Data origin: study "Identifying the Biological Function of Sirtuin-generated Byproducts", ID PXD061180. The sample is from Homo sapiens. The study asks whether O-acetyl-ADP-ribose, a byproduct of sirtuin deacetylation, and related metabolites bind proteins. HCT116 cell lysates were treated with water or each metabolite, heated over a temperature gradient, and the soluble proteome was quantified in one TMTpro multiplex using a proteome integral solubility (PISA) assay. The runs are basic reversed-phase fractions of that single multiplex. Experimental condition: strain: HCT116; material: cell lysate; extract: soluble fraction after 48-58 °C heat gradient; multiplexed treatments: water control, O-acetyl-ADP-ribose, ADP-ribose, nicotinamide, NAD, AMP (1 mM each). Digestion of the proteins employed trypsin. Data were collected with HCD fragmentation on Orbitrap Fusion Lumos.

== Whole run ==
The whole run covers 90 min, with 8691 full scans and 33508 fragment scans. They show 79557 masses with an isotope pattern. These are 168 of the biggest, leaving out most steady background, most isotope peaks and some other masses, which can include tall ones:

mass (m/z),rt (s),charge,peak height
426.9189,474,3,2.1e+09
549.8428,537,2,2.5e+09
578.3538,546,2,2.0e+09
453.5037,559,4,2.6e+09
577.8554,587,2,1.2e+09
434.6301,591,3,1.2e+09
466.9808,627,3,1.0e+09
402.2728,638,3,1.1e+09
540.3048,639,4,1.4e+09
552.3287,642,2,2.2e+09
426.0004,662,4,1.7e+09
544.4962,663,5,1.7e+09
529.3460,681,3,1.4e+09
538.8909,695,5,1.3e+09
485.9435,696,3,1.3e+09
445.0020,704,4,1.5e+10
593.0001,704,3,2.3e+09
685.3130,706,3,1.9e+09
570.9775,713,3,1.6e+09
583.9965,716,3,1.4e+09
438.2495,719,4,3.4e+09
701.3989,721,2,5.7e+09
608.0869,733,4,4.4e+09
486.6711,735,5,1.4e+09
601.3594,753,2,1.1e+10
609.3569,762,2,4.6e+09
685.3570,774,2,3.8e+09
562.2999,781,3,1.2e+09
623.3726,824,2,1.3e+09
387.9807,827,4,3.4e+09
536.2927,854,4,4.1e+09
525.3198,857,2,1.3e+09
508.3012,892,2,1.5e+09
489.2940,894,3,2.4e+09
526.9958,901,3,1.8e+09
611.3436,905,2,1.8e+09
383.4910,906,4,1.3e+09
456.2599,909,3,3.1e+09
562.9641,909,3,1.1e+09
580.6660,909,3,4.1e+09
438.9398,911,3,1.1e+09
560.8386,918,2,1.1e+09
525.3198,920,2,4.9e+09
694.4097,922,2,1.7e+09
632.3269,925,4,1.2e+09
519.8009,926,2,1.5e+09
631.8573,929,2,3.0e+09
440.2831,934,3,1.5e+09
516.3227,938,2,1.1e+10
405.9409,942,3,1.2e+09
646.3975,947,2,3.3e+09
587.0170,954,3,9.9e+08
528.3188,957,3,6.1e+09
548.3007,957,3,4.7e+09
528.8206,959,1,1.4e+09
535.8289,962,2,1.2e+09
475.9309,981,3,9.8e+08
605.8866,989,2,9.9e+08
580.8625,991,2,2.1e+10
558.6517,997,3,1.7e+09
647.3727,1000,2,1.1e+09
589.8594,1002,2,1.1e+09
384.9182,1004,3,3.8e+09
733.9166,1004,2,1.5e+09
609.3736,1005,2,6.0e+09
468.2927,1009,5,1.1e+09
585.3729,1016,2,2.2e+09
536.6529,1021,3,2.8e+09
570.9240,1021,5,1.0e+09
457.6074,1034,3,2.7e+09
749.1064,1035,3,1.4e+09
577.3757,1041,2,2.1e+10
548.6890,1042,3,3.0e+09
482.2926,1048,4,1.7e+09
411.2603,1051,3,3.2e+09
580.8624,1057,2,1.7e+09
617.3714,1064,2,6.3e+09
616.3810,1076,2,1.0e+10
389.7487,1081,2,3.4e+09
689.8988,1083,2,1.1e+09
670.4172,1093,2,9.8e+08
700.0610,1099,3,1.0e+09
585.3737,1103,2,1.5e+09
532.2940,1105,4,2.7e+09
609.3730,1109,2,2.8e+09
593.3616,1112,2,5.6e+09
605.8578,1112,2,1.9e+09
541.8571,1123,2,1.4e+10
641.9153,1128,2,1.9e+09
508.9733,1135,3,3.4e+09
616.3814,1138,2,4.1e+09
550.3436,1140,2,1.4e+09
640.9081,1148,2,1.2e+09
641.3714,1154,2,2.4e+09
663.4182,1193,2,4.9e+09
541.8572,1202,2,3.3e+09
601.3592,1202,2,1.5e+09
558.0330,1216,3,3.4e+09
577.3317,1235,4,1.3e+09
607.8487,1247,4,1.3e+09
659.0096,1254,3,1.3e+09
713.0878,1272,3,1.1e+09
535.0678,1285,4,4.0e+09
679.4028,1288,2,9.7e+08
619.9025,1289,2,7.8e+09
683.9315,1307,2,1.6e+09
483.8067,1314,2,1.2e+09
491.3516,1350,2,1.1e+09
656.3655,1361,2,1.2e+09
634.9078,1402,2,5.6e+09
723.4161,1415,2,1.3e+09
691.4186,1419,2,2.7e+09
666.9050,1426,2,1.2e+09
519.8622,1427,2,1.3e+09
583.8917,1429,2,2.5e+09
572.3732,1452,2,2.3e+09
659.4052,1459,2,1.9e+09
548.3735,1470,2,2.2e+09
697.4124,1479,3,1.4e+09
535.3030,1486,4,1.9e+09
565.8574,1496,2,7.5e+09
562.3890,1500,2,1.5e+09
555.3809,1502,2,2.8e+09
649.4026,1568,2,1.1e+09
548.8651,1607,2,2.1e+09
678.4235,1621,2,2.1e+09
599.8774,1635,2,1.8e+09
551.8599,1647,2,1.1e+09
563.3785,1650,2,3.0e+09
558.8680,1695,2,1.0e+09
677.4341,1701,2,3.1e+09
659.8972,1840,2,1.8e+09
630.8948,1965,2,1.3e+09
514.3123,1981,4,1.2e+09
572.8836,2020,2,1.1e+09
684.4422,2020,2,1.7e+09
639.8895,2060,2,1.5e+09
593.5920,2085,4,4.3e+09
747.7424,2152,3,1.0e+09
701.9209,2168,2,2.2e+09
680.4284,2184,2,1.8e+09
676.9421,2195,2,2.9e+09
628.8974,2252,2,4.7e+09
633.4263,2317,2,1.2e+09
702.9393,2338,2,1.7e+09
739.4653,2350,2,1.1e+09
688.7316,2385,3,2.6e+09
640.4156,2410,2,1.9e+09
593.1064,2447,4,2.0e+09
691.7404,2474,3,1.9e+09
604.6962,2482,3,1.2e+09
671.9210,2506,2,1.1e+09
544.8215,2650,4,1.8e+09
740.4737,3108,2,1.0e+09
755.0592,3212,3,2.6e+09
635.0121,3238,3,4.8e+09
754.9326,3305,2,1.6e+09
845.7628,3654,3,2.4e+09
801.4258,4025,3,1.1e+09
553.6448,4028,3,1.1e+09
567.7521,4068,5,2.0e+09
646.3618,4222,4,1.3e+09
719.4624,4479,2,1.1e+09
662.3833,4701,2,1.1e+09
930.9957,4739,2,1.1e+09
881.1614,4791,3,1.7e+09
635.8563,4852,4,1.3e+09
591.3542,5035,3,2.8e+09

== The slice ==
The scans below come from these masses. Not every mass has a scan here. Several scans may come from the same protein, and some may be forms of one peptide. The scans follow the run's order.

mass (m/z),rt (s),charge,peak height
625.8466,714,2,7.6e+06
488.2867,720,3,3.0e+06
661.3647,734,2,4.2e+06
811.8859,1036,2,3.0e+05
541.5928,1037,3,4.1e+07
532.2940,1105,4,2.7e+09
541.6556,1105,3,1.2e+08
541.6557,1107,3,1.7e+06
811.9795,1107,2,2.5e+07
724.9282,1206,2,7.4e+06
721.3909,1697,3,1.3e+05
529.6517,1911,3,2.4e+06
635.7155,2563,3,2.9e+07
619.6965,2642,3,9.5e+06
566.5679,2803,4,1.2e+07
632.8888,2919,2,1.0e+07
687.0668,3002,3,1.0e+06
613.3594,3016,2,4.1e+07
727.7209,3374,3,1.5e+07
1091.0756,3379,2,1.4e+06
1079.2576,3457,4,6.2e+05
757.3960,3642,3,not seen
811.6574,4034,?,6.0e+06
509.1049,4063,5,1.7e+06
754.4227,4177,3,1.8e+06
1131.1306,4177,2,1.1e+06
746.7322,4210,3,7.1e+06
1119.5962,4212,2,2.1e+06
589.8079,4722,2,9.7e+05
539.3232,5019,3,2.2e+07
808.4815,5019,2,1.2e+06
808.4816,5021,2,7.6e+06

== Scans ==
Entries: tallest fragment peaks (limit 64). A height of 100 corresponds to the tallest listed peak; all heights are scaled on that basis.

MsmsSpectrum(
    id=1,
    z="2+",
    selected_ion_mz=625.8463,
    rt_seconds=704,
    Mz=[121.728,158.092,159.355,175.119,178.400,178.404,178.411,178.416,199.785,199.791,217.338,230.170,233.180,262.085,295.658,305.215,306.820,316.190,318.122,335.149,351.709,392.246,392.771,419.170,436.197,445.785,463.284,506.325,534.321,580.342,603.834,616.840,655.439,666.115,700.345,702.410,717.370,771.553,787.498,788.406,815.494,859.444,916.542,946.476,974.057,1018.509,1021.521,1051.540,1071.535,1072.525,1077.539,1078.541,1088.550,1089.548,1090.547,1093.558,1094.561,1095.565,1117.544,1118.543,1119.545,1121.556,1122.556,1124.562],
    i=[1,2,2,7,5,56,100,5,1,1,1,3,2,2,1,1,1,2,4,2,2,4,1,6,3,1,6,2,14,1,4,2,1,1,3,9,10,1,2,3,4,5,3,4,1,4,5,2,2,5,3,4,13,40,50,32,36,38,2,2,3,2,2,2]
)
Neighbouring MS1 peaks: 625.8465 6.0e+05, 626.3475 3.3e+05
Candidates:
* [+304.2071]-SAAPAITC[+57.0215]R, 99%
Ion assignments: 158.092 [y1-NH3], 175.119 [y1], 305.215 [whole tag], 318.122 [y2-NH3], 335.149 [y2], 392.246 [b1], 419.170 [y3-NH3], 436.197 [y3], 463.284 [b2], 506.325 [a3], 534.321 [b3], 616.840 [precursor-H2O²⁺], 700.345 [y6-NH3], 702.410 [b5], 717.370 [y6], 787.498 [a6], 788.406 [y7], 815.494 [b6], 859.444 [y8], 916.542 [b7]

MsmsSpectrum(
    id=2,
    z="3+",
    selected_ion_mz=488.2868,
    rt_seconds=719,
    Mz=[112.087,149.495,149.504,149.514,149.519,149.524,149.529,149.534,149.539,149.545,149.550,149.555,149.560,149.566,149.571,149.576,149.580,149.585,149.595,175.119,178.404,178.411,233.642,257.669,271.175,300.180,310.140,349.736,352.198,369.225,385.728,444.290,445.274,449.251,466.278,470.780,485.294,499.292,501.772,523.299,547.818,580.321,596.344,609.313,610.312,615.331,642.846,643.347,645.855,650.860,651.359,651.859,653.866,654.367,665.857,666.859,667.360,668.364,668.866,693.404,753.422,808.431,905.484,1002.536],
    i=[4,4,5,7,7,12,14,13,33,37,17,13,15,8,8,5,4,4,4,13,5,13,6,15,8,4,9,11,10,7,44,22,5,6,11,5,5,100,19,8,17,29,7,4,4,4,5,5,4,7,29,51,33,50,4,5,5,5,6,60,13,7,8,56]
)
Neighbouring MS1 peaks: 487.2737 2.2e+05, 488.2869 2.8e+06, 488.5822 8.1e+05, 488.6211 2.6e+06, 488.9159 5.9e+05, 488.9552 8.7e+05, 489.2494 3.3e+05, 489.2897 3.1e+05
Candidates:
* [+304.2071]-RPPDLGGPPPR, 99%
Ion assignments: 112.087 [imm. R-NH3], 175.119 [y1], 233.642 [y4²⁺], 271.175 [b2-NH3²⁺], 310.140 [int PPD], 352.198 [y3-NH3], 369.225 [y3], 385.728 [b4²⁺], 449.251 [y4-NH3], 466.278 [y4], 470.780 [b6²⁺], 499.292 [b7²⁺], 501.772 [y10²⁺], 523.299 [y5], 547.818 [b8²⁺], 580.321 [y6], 596.344 [b9²⁺], 693.404 [y7], 753.422 [b4-NH3], 808.431 [y8], 905.484 [y9], 1002.536 [y10]

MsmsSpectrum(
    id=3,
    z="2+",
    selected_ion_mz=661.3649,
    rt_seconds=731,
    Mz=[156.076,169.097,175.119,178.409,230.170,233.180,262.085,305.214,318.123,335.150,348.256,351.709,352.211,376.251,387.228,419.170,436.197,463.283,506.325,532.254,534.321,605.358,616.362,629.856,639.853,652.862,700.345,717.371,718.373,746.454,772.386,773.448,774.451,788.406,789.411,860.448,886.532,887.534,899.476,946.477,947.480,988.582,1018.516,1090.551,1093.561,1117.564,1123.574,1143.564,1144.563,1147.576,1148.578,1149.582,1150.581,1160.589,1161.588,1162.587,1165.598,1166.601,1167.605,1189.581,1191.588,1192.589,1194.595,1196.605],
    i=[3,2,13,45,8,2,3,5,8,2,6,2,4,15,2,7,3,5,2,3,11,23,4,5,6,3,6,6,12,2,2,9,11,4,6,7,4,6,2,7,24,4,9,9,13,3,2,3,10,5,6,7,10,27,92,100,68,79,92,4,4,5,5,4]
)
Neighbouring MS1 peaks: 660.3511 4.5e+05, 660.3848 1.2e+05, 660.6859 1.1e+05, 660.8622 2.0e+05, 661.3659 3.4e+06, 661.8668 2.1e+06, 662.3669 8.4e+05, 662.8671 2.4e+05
Relative to scan 1, the neutral mass is about 71.04 Da heavier. The peaks in common include scan 1's y1, y2, y3, y6 and y7. Shifted by that mass: scan 1's b1 to 463.283 (b2 here), b2 to 534.321 (b3 here), b3 to 605.358 (b4 here), b5 to 773.448 (b6 here), b6 to 886.532 (b7 here).
Candidates:
* [+304.2071]-ASAAPAITC[+57.0215]R, 99%
Ion assignments: 175.119 [y1], 305.214 [whole tag], 318.123 [y2-NH3], 335.150 [y2], 348.256 [a1], 376.251 [b1], 419.170 [y3-NH3], 436.197 [y3], 463.283 [b2], 506.325 [a3], 532.254 [y4-NH3], 534.321 [b3], 605.358 [b4], 700.345 [y6-NH3], 717.371 [y6], 773.448 [b6], 788.406 [y7], 886.532 [b7], 946.477 [y9]

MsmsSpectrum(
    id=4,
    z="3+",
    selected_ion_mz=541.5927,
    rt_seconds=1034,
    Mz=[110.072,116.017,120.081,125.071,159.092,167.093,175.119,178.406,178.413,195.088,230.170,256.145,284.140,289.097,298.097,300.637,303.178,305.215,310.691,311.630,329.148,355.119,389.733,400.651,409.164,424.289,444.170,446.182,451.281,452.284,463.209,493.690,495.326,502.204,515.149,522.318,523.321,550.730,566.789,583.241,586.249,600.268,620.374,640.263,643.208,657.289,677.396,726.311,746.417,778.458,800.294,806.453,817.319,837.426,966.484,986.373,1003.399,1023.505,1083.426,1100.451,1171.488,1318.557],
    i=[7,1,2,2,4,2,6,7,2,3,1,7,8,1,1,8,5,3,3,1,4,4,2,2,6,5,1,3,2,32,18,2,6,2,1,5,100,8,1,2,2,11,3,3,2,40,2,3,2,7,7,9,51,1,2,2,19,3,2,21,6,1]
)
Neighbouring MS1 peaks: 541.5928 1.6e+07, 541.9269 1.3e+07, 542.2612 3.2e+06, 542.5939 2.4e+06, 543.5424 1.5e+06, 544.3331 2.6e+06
Candidates:
* [+304.2071]-FAPWC[+57.0215]GHC[+57.0215]QR, 99%
Ion assignments: 110.072 [imm. H], 120.081 [imm. F], 159.092 [imm. W], 167.093 [int GH-CO], 175.119 [y1], 195.088 [int GH], 256.145 [int PW-CO], 284.140 [int PW], 289.097 [int C[+57.0215]Q], 298.097 [int HC[+57.0215]], 300.637 [y4²⁺], 303.178 [y2], 305.215 [whole tag], 329.148 [y5²⁺], 355.119 [int C[+57.0215]GH], 400.651 [y6-NH3²⁺], 409.164 [y6²⁺], 424.289 [a1], 444.170 [int PWC[+57.0215]], 446.182 [y3-NH3], 452.284 [b1], 463.209 [y3], 493.690 [y7-NH3²⁺], 495.326 [a2], 502.204 [y7²⁺], 515.149 [int C[+57.0215]GHC[+57.0215]], 523.321 [b2], 550.730 [y8²⁺], 583.241 [y4-NH3], 586.249 [y9²⁺], 600.268 [y4], 620.374 [b3], 640.263 [y5-NH3], 657.289 [y5], 778.458 [a4], 800.294 [y6-NH3], 806.453 [b4], 817.319 [y6], 966.484 [b5], 986.373 [y7-NH3], 1003.399 [y7], 1023.505 [b6], 1083.426 [y8-NH3], 1100.451 [y8], 1171.488 [y9]

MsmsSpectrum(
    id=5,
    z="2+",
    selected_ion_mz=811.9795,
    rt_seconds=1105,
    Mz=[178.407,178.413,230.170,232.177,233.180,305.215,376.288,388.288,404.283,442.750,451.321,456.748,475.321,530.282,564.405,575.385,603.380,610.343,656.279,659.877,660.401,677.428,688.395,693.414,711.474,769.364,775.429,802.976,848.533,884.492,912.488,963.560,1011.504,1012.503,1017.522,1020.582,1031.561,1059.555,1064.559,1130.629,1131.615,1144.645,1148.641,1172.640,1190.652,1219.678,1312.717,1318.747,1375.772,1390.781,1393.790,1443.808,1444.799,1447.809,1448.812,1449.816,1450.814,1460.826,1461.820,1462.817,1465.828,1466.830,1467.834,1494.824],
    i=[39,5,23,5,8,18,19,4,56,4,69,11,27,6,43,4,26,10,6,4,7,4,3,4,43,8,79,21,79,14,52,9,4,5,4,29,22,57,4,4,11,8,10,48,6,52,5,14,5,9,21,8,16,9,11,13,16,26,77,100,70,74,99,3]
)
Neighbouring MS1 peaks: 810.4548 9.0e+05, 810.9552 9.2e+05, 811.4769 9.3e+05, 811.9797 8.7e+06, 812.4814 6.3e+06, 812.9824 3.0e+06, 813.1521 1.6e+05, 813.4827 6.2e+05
Candidates:
* [+304.2071]-VAQGDHFIK[+304.2071], 99%
Ion assignments: 305.215 [whole tag], 376.288 [a1], 404.283 [b1], 451.321 [y1], 456.748 [b6²⁺], 475.321 [b2], 530.282 [b7²⁺], 564.405 [y2], 575.385 [a3], 603.380 [b3], 610.343 [y8²⁺], 660.401 [b4], 711.474 [y3], 775.429 [b5], 802.976 [precursor-H2O²⁺], 848.533 [y4], 884.492 [a6], 912.488 [b6], 963.560 [y5], 1020.582 [y6], 1031.561 [a7], 1059.555 [b7], 1130.629 [y7-H2O], 1131.615 [y7-NH3], 1144.645 [a8], 1148.641 [y7], 1172.640 [b8], 1219.678 [y8]

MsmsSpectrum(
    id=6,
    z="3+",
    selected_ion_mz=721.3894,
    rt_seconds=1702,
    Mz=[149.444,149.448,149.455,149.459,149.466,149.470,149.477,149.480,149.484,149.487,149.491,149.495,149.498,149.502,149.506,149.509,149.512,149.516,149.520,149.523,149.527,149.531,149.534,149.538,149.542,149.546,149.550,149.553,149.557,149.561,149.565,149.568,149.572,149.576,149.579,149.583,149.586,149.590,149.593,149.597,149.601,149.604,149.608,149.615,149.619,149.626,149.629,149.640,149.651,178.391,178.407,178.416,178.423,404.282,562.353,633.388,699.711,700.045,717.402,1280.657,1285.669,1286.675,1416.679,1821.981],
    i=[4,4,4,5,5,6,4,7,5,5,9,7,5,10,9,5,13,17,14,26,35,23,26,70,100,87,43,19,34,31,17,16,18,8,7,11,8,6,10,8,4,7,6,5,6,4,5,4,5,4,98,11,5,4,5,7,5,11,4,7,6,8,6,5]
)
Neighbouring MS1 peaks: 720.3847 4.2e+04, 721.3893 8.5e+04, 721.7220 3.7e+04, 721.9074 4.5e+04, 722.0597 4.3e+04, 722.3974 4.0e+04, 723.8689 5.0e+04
Candidates:
* [+304.2071]-SVAAISTGESTHFVAGAPR, 35%
* something else, 65%
Ion assignments: 562.353 [b3], 633.388 [b4], 717.402 [y7], 1416.679 [y14]

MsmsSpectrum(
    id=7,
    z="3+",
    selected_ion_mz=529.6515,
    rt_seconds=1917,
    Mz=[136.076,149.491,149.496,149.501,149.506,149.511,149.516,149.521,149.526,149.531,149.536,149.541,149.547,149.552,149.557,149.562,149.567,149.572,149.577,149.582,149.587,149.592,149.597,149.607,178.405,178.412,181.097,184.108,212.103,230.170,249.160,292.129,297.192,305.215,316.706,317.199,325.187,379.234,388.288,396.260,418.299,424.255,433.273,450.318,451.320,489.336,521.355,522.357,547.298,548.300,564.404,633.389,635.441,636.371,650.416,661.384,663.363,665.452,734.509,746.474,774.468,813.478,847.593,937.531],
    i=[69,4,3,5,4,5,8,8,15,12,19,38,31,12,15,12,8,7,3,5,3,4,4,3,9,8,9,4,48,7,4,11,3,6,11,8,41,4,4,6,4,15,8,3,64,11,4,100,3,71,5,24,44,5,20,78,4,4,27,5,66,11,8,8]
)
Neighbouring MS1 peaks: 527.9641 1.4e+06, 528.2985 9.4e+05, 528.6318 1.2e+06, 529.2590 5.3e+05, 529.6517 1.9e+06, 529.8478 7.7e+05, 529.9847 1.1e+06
Candidates:
* [+304.2071]-QDILYQAK[+304.2071], 99%
Ion assignments: 136.076 [imm. Y], 292.129 [int YQ], 305.215 [whole tag], 317.199 [y3-NH3²⁺], 433.273 [b1], 451.320 [y1], 522.357 [y2], 548.300 [b2], 633.389 [a3], 650.416 [y3], 661.384 [b3], 746.474 [a4], 774.468 [b4], 813.478 [y4], 937.531 [b5]

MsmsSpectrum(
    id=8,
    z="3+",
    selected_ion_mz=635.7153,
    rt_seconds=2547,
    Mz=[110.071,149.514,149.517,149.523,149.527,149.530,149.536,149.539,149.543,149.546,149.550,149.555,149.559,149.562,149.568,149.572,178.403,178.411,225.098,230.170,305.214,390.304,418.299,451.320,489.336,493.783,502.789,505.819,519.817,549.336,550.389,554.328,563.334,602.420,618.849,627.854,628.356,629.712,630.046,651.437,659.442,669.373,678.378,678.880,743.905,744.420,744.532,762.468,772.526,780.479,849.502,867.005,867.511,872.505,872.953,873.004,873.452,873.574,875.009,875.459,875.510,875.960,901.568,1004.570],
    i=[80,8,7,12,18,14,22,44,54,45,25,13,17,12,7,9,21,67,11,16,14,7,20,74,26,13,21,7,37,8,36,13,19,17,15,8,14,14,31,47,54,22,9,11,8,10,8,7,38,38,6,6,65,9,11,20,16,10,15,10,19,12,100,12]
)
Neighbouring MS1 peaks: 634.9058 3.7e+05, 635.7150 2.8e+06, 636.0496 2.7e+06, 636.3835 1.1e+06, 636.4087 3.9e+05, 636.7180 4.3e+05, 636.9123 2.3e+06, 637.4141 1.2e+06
Candidates:
* [+304.2071]-LALGLEHSETVK[+304.2071], 99%
Ion assignments: 110.071 [imm. H], 225.098 [int HS], 305.214 [whole tag], 390.304 [a1], 418.299 [b1], 451.320 [y1], 489.336 [b2], 493.783 [y6-H2O²⁺], 502.789 [y6²⁺], 519.817 [b7²⁺], 550.389 [y2], 554.328 [b8-H2O²⁺], 563.334 [b8²⁺], 602.420 [b3], 618.849 [b9-H2O²⁺], 627.854 [b9²⁺], 629.712 [precursor-H2O³⁺], 630.046 [precursor-NH3³⁺], 651.437 [y3], 659.442 [b4], 669.373 [b10-H2O²⁺], 678.378 [b10²⁺], 678.880 [b10²⁺ M+1], 744.420 [y11²⁺], 744.532 [a5], 762.468 [y4-H2O], 772.526 [b5], 780.479 [y4], 849.502 [y5-H2O], 867.511 [y5], 873.574 [a6], 901.568 [b6], 1004.570 [y6]

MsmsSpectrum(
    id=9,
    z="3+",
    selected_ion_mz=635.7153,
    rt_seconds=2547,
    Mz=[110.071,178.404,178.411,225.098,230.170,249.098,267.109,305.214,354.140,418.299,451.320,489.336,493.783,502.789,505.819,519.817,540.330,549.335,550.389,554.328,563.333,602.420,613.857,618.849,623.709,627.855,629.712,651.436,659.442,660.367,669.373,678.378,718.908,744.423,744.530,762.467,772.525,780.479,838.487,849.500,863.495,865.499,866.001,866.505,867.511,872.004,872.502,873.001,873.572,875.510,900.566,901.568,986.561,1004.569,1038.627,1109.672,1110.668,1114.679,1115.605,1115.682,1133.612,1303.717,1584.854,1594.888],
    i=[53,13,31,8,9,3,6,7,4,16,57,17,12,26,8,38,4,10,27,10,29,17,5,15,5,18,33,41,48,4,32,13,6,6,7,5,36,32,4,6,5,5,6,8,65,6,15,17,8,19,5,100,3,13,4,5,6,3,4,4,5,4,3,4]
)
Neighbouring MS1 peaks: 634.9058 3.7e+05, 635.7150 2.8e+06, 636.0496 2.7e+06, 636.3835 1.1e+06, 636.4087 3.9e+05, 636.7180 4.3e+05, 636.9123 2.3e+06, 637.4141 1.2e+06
The same precursor as scan 8 and at about the same time. Recurring here: scan 8's y1, y2, y3, y4, y5, y6, y6²⁺ and y11²⁺.
Candidates:
* [+304.2071]-LALGLEHSETVK[+304.2071], 99%
Ion assignments: 110.071 [imm. H], 225.098 [int HS], 249.098 [int EH-H2O], 267.109 [int EH], 305.214 [whole tag], 354.140 [int EHS], 418.299 [b1], 451.320 [y1], 489.336 [b2], 493.783 [y6-H2O²⁺], 502.789 [y6²⁺], 519.817 [b7²⁺], 550.389 [y2], 554.328 [b8-H2O²⁺], 563.333 [b8²⁺], 602.420 [b3], 618.849 [b9-H2O²⁺], 627.855 [b9²⁺], 629.712 [precursor-H2O³⁺], 651.436 [y3], 659.442 [b4], 669.373 [b10-H2O²⁺], 678.378 [b10²⁺], 718.908 [b11-H2O²⁺], 744.423 [y11²⁺], 744.530 [a5], 762.467 [y4-H2O], 772.525 [b5], 780.479 [y4], 849.500 [y5-H2O], 867.511 [y5], 873.572 [a6], 901.568 [b6], 986.561 [y6-H2O], 1004.569 [y6], 1038.627 [b7], 1115.605 [y7-H2O], 1133.612 [y7], 1303.717 [y9]

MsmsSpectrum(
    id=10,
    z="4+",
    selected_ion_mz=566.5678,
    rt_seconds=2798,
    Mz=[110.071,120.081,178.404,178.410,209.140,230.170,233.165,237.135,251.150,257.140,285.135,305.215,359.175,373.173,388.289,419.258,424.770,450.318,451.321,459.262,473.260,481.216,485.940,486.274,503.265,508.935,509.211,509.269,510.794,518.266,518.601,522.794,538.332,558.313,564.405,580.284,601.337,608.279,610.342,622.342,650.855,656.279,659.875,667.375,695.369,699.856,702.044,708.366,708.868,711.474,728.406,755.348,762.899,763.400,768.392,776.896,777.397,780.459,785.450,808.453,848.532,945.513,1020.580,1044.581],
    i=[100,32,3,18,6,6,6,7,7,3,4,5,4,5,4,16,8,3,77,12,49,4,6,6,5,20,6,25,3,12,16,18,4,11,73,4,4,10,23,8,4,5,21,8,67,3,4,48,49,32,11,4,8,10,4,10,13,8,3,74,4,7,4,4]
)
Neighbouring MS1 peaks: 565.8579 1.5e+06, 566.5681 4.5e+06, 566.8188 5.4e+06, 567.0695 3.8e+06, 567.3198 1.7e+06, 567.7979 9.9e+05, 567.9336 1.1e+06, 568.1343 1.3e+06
Relative to scan 5, this peptide measures about 640.30 Da heavier. The peaks in common include scan 5's y1, y2, y3, y4, y6 and y8²⁺. Shifted by that mass, divided by the ion's charge: that scan's b1 to 1044.581 (b6 here), b6²⁺ to 776.896 (b11²⁺ here).
Candidates:
* [+304.2071]-NFELHVAQGDHFIK[+304.2071], 99%
Ion assignments: 110.071 [imm. H], 120.081 [imm. F], 209.140 [int HV-CO], 237.135 [int HV], 251.150 [int LH], 257.140 [int HF-CO], 285.135 [int HF], 305.215 [whole tag], 419.258 [b1], 424.770 [y4²⁺], 451.321 [y1], 473.260 [b5²⁺], 485.940 [y10³⁺], 486.274 [y10³⁺ M+1], 510.794 [y6²⁺], 518.266 [b11³⁺], 518.601 [b11³⁺ M+1], 522.794 [b6²⁺], 538.332 [a2], 558.313 [b7²⁺], 564.405 [y2], 601.337 [y8-H2O²⁺], 610.342 [y8²⁺], 622.342 [b8²⁺], 650.855 [b9²⁺], 659.875 [y9²⁺], 667.375 [a3], 695.369 [b3], 699.856 [b10-NH3²⁺], 708.366 [b10²⁺], 708.868 [b10²⁺ M+1], 711.474 [y3], 728.406 [y10²⁺], 776.896 [b11²⁺], 777.397 [b11²⁺ M+1], 780.459 [a4], 808.453 [b4], 848.532 [y4], 945.513 [b5], 1020.580 [y6], 1044.581 [b6]

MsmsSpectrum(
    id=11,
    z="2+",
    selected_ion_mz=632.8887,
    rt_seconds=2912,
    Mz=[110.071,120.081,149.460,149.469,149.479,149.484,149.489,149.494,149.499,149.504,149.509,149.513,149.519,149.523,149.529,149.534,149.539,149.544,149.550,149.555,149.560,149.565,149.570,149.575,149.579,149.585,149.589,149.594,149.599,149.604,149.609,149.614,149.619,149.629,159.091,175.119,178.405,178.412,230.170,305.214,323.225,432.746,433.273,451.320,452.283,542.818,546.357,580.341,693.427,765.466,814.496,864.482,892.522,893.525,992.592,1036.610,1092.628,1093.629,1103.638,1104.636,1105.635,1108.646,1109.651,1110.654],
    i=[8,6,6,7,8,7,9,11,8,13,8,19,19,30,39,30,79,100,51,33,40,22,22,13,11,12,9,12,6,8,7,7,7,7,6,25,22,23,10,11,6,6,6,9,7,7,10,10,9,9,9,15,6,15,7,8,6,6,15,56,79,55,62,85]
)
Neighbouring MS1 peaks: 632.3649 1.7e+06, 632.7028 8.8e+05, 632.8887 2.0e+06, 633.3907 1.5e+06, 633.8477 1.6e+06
Candidates:
* [+304.2071]-FQIAQVVR, 90%
Ion assignments: 120.081 [imm. F], 175.119 [y1], 305.214 [whole tag], 452.283 [b1], 580.341 [b2], 693.427 [b3], 892.522 [b5]

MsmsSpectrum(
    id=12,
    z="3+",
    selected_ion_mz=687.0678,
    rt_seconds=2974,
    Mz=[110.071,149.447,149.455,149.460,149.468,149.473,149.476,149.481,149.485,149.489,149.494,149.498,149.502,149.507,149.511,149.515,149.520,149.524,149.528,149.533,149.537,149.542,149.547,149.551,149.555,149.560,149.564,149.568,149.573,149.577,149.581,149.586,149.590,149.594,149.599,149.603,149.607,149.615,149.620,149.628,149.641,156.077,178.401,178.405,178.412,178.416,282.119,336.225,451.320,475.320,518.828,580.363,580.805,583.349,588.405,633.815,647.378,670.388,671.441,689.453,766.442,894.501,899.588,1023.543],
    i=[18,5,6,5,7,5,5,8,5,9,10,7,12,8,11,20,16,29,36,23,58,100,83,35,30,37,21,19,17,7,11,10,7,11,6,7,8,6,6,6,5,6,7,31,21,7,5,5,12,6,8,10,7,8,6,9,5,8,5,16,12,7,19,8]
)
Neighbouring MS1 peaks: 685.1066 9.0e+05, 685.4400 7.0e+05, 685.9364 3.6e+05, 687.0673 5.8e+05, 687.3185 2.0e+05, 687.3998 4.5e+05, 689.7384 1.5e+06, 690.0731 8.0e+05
Candidates:
* [+304.2071]-GIITPIHEQWEK[+304.2071], 99%
Ion assignments: 110.071 [imm. H], 451.320 [y1], 475.320 [b2], 518.828 [b7²⁺], 580.363 [y2], 580.805 [y6²⁺], 583.349 [b8²⁺], 588.405 [b3], 647.378 [b9²⁺], 671.441 [b4-H2O], 689.453 [b4], 766.442 [y3], 894.501 [y4], 899.588 [b6], 1023.543 [y5]

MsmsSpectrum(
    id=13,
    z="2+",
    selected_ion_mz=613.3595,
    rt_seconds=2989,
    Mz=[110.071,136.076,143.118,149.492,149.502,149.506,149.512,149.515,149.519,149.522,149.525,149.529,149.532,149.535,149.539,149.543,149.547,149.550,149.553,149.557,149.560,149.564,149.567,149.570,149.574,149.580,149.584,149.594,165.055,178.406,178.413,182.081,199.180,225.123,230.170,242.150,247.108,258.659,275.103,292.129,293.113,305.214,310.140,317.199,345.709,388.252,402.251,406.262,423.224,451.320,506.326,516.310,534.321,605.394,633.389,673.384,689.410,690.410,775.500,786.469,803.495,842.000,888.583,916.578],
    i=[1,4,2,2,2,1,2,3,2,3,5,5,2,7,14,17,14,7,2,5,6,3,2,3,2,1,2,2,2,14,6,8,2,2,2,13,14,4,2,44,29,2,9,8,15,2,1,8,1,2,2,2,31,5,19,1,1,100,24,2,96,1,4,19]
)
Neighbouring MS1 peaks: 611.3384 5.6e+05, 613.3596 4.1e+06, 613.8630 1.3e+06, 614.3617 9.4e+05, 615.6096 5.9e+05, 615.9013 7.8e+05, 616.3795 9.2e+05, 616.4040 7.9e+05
Candidates:
* [+304.2071]-TQVGLIQY, 99%
Ion assignments: 136.076 [imm. Y], 182.081 [y1], 242.150 [int IQ], 292.129 [y2-H2O], 293.113 [y2-NH3], 305.214 [whole tag], 310.140 [y2], 406.262 [b1], 423.224 [y3], 506.326 [a2], 516.310 [b2-H2O], 534.321 [b2], 605.394 [a3], 633.389 [b3], 673.384 [b4-NH3], 690.410 [b4], 775.500 [a5], 786.469 [b5-NH3], 803.495 [b5], 888.583 [a6], 916.578 [b6]

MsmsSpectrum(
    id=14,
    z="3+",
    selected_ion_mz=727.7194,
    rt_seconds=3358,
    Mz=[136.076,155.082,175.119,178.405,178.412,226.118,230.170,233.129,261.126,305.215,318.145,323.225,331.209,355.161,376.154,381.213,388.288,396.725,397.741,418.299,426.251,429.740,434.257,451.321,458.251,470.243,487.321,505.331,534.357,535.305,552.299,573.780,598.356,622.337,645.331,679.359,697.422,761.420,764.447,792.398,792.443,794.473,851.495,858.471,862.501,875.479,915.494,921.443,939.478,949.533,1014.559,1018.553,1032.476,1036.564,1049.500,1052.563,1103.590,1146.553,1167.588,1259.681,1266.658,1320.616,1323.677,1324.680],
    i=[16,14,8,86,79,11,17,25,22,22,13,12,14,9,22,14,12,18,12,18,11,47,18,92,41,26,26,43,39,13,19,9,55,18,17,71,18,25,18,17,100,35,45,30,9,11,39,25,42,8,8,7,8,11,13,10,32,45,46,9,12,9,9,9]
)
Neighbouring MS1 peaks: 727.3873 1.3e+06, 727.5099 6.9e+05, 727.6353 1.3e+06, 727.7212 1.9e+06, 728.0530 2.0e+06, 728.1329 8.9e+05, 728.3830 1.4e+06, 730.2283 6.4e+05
Candidates:
* [+304.2071]-ETSGLM[+15.9949]LDVGPYM[+15.9949]K[+304.2071], 99%
Ion assignments: 136.076 [imm. Y], 155.082 [int GP], 261.126 [int LM[+15.9949]], 305.215 [whole tag], 318.145 [int GPY], 376.154 [int M[+15.9949]LD], 381.213 [y3²⁺], 397.741 [y4-CH4SO²⁺], 426.251 [y5-CH4SO²⁺], 429.740 [y4²⁺], 434.257 [b1], 451.321 [y1], 458.251 [y5²⁺], 534.357 [y2-CH4SO], 535.305 [b2], 598.356 [y2], 622.337 [b3], 679.359 [b4], 697.422 [y3-CH4SO], 761.420 [y3], 764.447 [a5], 792.443 [b5], 794.473 [y4-CH4SO], 851.495 [y5-CH4SO], 858.471 [y4], 875.479 [b6-CH4SO], 915.494 [y5], 939.478 [b6], 1014.559 [y6], 1052.563 [b7], 1103.590 [b8-CH4SO], 1167.588 [b8], 1259.681 [b10-CH4SO], 1266.658 [b9], 1323.677 [b10], 1324.680 [b10 M+1]

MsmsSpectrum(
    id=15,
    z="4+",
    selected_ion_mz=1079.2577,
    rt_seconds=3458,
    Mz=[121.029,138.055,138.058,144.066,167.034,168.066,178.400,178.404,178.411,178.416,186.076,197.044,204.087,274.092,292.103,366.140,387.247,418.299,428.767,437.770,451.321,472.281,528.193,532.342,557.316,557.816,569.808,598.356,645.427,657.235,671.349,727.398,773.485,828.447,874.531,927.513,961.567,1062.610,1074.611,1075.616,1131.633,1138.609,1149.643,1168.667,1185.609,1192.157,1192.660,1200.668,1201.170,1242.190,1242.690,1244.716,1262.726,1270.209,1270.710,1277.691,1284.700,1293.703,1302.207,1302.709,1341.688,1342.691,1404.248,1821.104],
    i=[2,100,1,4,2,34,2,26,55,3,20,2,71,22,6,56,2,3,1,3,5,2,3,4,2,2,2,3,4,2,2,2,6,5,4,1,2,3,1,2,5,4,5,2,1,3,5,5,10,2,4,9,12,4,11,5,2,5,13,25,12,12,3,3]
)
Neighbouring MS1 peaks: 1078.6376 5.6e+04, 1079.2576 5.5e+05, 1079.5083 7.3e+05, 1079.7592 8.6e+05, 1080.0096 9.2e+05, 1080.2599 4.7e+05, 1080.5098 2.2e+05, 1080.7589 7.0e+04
Candidates:
* [+304.2071]-LNLQTSTSIPN[+1913.6770]VTEM[+15.9949]K[+304.2071], 90%
Ion assignments: 138.055 [HexNAc fragment], 144.066 [HexNAc fragment], 168.066 [HexNAc-2H2O], 186.076 [HexNAc-H2O], 204.087 [HexNAc], 274.092 [NeuAc-H2O], 292.103 [NeuAc], 366.140 [HexHexNAc], 418.299 [b1], 451.321 [y1], 528.193 [Hex2HexNAc], 532.342 [b2], 569.808 [y7²⁺], 598.356 [y2], 645.427 [b3], 657.235 [HexHexNAcNeuAc], 727.398 [y3], 773.485 [b4], 828.447 [y4], 874.531 [b5], 927.513 [y5], 961.567 [b6], 1062.610 [b7], 1074.611 [y7-CH4SO], 1075.616 [y7-CH4SO M+1], 1131.633 [b8-H2O], 1138.609 [y7], 1149.643 [b8], 1200.668 [Y0²⁺], 1201.170 [Y0²⁺ M+1], 1244.716 [b9-H2O], 1262.726 [b9], 1302.207 [Y1²⁺], 1302.709 [Y1²⁺ M+1]

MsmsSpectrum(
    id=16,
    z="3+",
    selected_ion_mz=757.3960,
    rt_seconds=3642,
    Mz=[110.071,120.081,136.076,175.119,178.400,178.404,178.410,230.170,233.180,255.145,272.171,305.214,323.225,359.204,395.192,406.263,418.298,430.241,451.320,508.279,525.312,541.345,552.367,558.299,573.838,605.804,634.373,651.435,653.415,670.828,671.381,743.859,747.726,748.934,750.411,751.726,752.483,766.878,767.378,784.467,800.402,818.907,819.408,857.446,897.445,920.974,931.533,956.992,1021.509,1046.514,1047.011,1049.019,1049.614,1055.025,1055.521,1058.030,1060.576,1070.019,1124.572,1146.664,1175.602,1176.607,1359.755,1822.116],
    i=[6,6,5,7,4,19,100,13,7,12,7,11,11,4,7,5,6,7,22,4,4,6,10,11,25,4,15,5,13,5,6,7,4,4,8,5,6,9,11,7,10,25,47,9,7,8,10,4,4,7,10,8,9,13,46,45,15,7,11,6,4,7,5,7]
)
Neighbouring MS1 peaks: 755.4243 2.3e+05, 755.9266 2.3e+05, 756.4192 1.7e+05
Candidates:
* [+304.2071]-TLDSW[+31.9898]RDEFLIQASPR, 85%
* something else, 15%
Ion assignments: 120.081 [imm. F], 175.119 [y1], 255.145 [y2-NH3], 272.171 [y2], 305.214 [whole tag], 359.204 [y3], 406.263 [b1], 430.241 [y4], 558.299 [y5], 605.804 [b7²⁺], 634.373 [b3], 671.381 [y6], 743.859 [b9²⁺], 751.726 [precursor-NH3³⁺], 766.878 [y12-NH3²⁺], 767.378 [y12-NH3²⁺ M+1], 784.467 [y7], 800.402 [b10²⁺], 818.907 [y13²⁺], 819.408 [y13²⁺ M+1], 920.974 [b12²⁺], 931.533 [y8], 1060.576 [y9], 1175.602 [y10]

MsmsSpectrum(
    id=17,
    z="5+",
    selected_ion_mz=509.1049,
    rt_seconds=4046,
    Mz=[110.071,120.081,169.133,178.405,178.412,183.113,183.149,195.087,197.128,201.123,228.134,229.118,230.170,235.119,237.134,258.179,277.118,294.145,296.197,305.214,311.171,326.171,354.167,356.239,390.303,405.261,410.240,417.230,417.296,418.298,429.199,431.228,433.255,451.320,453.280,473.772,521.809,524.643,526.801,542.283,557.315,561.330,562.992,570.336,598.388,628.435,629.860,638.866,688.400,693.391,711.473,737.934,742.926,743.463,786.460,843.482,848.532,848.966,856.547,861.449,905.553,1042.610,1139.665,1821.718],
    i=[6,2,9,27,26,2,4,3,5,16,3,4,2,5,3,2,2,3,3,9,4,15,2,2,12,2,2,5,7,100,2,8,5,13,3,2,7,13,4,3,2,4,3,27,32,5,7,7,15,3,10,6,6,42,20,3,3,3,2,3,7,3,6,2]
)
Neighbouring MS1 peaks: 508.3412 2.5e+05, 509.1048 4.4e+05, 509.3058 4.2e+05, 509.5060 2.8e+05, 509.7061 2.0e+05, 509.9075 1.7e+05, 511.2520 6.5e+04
Candidates:
* [+304.2071]-LPLDINPVVHPHGHIFK[+304.2071], 99%
Ion assignments: 110.071 [imm. H], 120.081 [imm. F], 169.133 [int PV-CO], 195.087 [int HG], 197.128 [int PV], 201.123 [int LD-CO], 228.134 [int IN], 229.118 [int LD], 235.119 [int HP], 237.134 [int VH], 296.197 [int PVV], 305.214 [whole tag], 311.171 [int NPV], 326.171 [int PLD], 356.239 [y3²⁺], 390.303 [a1], 410.240 [int NPVV], 418.298 [b1], 429.199 [int HPHG], 433.255 [int PVVH], 451.320 [y1], 453.280 [y5²⁺], 521.809 [y6²⁺], 524.643 [y11³⁺], 542.283 [int PHGHI], 570.336 [y7²⁺], 598.388 [y2], 628.435 [b3], 638.866 [y8²⁺], 688.400 [y9²⁺], 711.473 [y3], 737.934 [y10²⁺], 743.463 [b4], 786.460 [y11²⁺], 843.482 [y12²⁺], 848.532 [y4], 856.547 [b5], 905.553 [y5], 1042.610 [y6], 1139.665 [y7]

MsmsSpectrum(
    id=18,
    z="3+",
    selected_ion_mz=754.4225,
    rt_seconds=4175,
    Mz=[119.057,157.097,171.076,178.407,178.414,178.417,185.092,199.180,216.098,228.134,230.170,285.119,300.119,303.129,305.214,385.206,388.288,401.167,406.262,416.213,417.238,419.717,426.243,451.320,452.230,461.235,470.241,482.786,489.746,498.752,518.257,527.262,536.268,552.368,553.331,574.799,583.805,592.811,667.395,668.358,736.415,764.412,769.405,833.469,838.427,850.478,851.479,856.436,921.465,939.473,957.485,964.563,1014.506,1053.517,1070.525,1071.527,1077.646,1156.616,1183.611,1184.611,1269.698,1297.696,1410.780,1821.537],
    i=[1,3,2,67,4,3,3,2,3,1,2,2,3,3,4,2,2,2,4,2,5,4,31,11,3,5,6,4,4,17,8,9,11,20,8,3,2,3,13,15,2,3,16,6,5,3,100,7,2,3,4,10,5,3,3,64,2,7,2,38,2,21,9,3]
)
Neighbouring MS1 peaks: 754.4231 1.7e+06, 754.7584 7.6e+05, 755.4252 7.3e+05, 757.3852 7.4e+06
Candidates:
* [+304.2071]-TFN[+0.9840]TSTGGLLLPSDTK[+304.2071], 99%
Ion assignments: 157.097 [int PS-CO], 185.092 [int PS], 216.098 [int TGG], 228.134 [int GGL], 300.119 [int PSD], 303.129 [int STGG], 305.214 [whole tag], 401.167 [int PSDT], 406.262 [b1], 417.238 [y5-H2O²⁺], 426.243 [y5²⁺], 451.320 [y1], 482.786 [y6²⁺], 552.368 [y2], 553.331 [b2], 667.395 [y3], 668.358 [b3], 736.415 [y4-H2O], 769.405 [b4], 833.469 [y5-H2O], 838.427 [b5-H2O], 851.479 [y5], 856.436 [b5], 939.473 [b6-H2O], 957.485 [b6], 964.563 [y6], 1014.506 [b7], 1053.517 [b8-H2O], 1071.527 [b8], 1077.646 [y7], 1156.616 [a9], 1184.611 [b9], 1269.698 [a10], 1297.696 [b10], 1410.780 [b11]

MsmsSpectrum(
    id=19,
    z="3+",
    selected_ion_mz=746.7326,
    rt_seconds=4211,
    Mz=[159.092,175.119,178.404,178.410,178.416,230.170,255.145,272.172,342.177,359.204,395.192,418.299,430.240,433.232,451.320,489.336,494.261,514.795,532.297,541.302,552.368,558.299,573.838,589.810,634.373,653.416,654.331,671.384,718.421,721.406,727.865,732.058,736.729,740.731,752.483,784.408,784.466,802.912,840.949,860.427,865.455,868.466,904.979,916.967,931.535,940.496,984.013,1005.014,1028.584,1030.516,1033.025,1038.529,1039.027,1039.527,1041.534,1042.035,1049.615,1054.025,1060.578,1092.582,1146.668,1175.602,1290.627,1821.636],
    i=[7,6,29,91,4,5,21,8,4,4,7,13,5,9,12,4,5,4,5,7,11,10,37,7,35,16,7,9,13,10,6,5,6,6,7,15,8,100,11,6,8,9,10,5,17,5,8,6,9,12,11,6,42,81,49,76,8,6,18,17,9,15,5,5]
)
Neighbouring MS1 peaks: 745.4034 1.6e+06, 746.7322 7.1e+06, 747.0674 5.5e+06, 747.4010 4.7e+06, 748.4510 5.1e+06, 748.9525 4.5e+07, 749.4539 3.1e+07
Compared with scan 16, the neutral mass is about 31.99 Da lighter. The peaks in common include scan 16's y3, y4, y5, y6, y7, y8, y9 and y10. Moved by the same mass, divided by the ion's charge: that scan's b7²⁺ to 589.810, b9²⁺ to 727.865, b10²⁺ to 784.408, b12²⁺ to 904.979, y13²⁺ to 802.912.
Candidates:
* [+304.2071]-TLDSWRDEFLIQASPR, 99%
Ion assignments: 159.092 [imm. W], 175.119 [y1], 255.145 [y2-NH3], 272.172 [y2], 342.177 [y3-NH3], 359.204 [y3], 430.240 [y4], 532.297 [b6²⁺], 558.299 [y5], 589.810 [b7²⁺], 634.373 [b3], 654.331 [b8²⁺], 671.384 [y6], 721.406 [b4], 727.865 [b9²⁺], 740.731 [precursor-H2O³⁺], 784.408 [b10²⁺], 784.466 [y7], 802.912 [y13²⁺], 840.949 [b11²⁺], 860.427 [y14²⁺], 904.979 [b12²⁺], 916.967 [y15²⁺], 931.535 [y8], 940.496 [b13²⁺], 984.013 [b14²⁺], 1060.578 [y9], 1175.602 [y10], 1290.627 [b8-NH3]

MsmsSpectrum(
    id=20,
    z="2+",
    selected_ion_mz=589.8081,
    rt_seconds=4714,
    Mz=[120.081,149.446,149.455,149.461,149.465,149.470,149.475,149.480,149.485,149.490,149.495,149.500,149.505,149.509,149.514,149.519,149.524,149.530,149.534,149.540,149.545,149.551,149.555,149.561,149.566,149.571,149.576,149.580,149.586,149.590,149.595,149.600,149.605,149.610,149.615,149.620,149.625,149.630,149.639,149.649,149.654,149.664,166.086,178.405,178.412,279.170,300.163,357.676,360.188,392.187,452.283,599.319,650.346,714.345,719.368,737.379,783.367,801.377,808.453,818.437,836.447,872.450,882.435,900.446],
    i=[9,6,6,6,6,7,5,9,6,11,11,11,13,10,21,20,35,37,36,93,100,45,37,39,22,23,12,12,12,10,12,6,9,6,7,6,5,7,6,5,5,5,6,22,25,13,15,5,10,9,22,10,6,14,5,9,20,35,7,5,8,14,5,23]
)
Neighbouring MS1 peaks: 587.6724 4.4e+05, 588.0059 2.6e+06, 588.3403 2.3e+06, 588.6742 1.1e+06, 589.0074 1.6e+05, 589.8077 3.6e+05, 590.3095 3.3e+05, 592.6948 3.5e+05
Candidates:
* [+304.2071]-FM[+15.9949]DSVIF, 99%
Ion assignments: 120.081 [imm. F], 166.086 [y1], 279.170 [y2], 452.283 [b1], 599.319 [b2], 650.346 [b3-CH4SO], 714.345 [b3], 737.379 [b4-CH4SO], 783.367 [b4-H2O], 801.377 [b4], 836.447 [b5-CH4SO], 872.450 [a5], 882.435 [b5-H2O], 900.446 [b5]

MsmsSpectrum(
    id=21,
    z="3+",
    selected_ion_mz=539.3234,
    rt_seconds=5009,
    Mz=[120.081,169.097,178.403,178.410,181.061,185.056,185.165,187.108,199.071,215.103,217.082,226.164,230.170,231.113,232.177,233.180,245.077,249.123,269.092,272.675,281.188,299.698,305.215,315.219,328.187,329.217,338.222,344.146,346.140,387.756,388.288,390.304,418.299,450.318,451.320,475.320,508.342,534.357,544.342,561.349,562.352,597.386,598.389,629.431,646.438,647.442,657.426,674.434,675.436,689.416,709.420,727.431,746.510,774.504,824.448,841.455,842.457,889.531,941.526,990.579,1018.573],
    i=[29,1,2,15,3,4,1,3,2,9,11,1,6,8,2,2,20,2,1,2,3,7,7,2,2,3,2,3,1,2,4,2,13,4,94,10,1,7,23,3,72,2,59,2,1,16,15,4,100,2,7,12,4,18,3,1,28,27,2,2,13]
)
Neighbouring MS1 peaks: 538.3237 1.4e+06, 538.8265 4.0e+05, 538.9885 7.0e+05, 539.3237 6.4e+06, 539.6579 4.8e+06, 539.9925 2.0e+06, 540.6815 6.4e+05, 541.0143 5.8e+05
Candidates:
* [+304.2071]-LGSLVDEFK[+304.2071], 99%
Ion assignments: 120.081 [imm. F], 187.108 [int VD-CO], 215.103 [int VD], 217.082 [int DE-CO], 226.164 [y1²⁺], 245.077 [int DE], 299.698 [y2²⁺], 305.215 [whole tag], 328.187 [int LVD], 344.146 [int VDE], 390.304 [a1], 418.299 [b1], 451.320 [y1], 475.320 [b2], 534.357 [a3], 544.342 [b3-H2O], 562.352 [b3], 598.389 [y2], 647.442 [a4], 657.426 [b4-H2O], 675.436 [b4], 709.420 [y3-H2O], 727.431 [y3], 746.510 [a5], 774.504 [b5], 824.448 [y4-H2O], 842.457 [y4], 889.531 [b6], 941.526 [y5], 990.579 [a7], 1018.573 [b7]

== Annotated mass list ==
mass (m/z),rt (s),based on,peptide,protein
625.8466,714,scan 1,[+304.2071]-SAAPAITC[+57.0215]R,PSMF1
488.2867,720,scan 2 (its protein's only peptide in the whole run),[+304.2071]-RPPDLGGPPPR,DIP2A (rests on one peptide)
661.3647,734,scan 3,[+304.2071]-ASAAPAITC[+57.0215]R,PSMF1
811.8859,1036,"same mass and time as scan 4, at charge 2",[+304.2071]-FAPWC[+57.0215]GHC[+57.0215]QR,TXNDC5
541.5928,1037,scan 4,[+304.2071]-FAPWC[+57.0215]GHC[+57.0215]QR,TXNDC5
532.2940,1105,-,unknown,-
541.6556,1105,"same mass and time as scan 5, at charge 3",[+304.2071]-VAQGDHFIK[+304.2071],TXNDC5
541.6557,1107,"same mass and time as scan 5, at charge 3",[+304.2071]-VAQGDHFIK[+304.2071],TXNDC5
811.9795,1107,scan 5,[+304.2071]-VAQGDHFIK[+304.2071],TXNDC5
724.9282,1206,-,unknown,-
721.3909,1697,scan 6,[+304.2071]-SVAAISTGESTHFVAGAPR (only a guess),"ITGA2, if the peptide is right"
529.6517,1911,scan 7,[+304.2071]-QDILYQAK[+304.2071],IQGAP1
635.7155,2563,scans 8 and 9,[+304.2071]-LALGLEHSETVK[+304.2071],TXNDC5
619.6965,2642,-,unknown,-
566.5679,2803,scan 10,[+304.2071]-NFELHVAQGDHFIK[+304.2071],TXNDC5
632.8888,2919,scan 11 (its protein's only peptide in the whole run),[+304.2071]-FQIAQVVR,NT5C3B (rests on one peptide)
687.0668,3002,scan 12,[+304.2071]-GIITPIHEQWEK[+304.2071],PSMF1
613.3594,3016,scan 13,[+304.2071]-TQVGLIQY,ITGA2
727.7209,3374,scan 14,[+304.2071]-ETSGLM[+15.9949]LDVGPYM[+15.9949]K[+304.2071],LHPP
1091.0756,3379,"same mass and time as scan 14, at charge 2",[+304.2071]-ETSGLM[+15.9949]LDVGPYM[+15.9949]K[+304.2071],LHPP
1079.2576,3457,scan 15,[+304.2071]-LNLQTSTSIPN[+1913.6770]VTEM[+15.9949]K[+304.2071],ITGA2
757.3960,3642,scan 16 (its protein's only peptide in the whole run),[+304.2071]-TLDSW[+31.9898]RDEFLIQASPR,RAB7A (rests on one peptide)
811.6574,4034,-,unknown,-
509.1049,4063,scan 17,[+304.2071]-LPLDINPVVHPHGHIFK[+304.2071],TTLL12
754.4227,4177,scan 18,[+304.2071]-TFN[+0.9840]TSTGGLLLPSDTK[+304.2071],XRCC6
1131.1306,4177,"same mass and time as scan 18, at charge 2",[+304.2071]-TFN[+0.9840]TSTGGLLLPSDTK[+304.2071],XRCC6
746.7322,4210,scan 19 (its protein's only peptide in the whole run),[+304.2071]-TLDSWRDEFLIQASPR,RAB7A (rests on one peptide)
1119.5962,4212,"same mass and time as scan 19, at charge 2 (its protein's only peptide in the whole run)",[+304.2071]-TLDSWRDEFLIQASPR,RAB7A (rests on one peptide)
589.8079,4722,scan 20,[+304.2071]-FM[+15.9949]DSVIF,IQGAP1
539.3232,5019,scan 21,[+304.2071]-LGSLVDEFK[+304.2071],XRCC6
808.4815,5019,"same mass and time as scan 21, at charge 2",[+304.2071]-LGSLVDEFK[+304.2071],XRCC6
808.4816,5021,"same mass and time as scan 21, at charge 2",[+304.2071]-LGSLVDEFK[+304.2071],XRCC6

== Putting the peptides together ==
- Scans 1, 3 and 12: 3 peptides of Proteasome inhibitor PI31 subunit (PSMF1, Q92530). These scans cover residues 9-18 and 137-148 of its 271 residues.
- Scans 4, 5, 8, 9 and 10: 4 peptides of Thioredoxin domain-containing protein 5 (TXNDC5, Q8NBS9). These scans cover residues 85-94, 198-211 and 230-241 of its 432 residues.
- Scans 7 and 20: 2 peptides of Ras GTPase-activating-like protein IQGAP1 (IQGAP1, P46940). These scans cover residues 259-266 and 1001-1007 of its 1657 residues.
- Scans 13 and 15: 2 peptides of Integrin alpha-2 (ITGA2, P17301). These scans cover residues 95-110 and 209-216 of its 1181 residues. Scan 6 may belong here too.
- Scans 18 and 21: 2 peptides of X-ray repair cross-complementing protein 6 (XRCC6, P12956). These scans cover residues 302-317 and 518-526 of its 609 residues.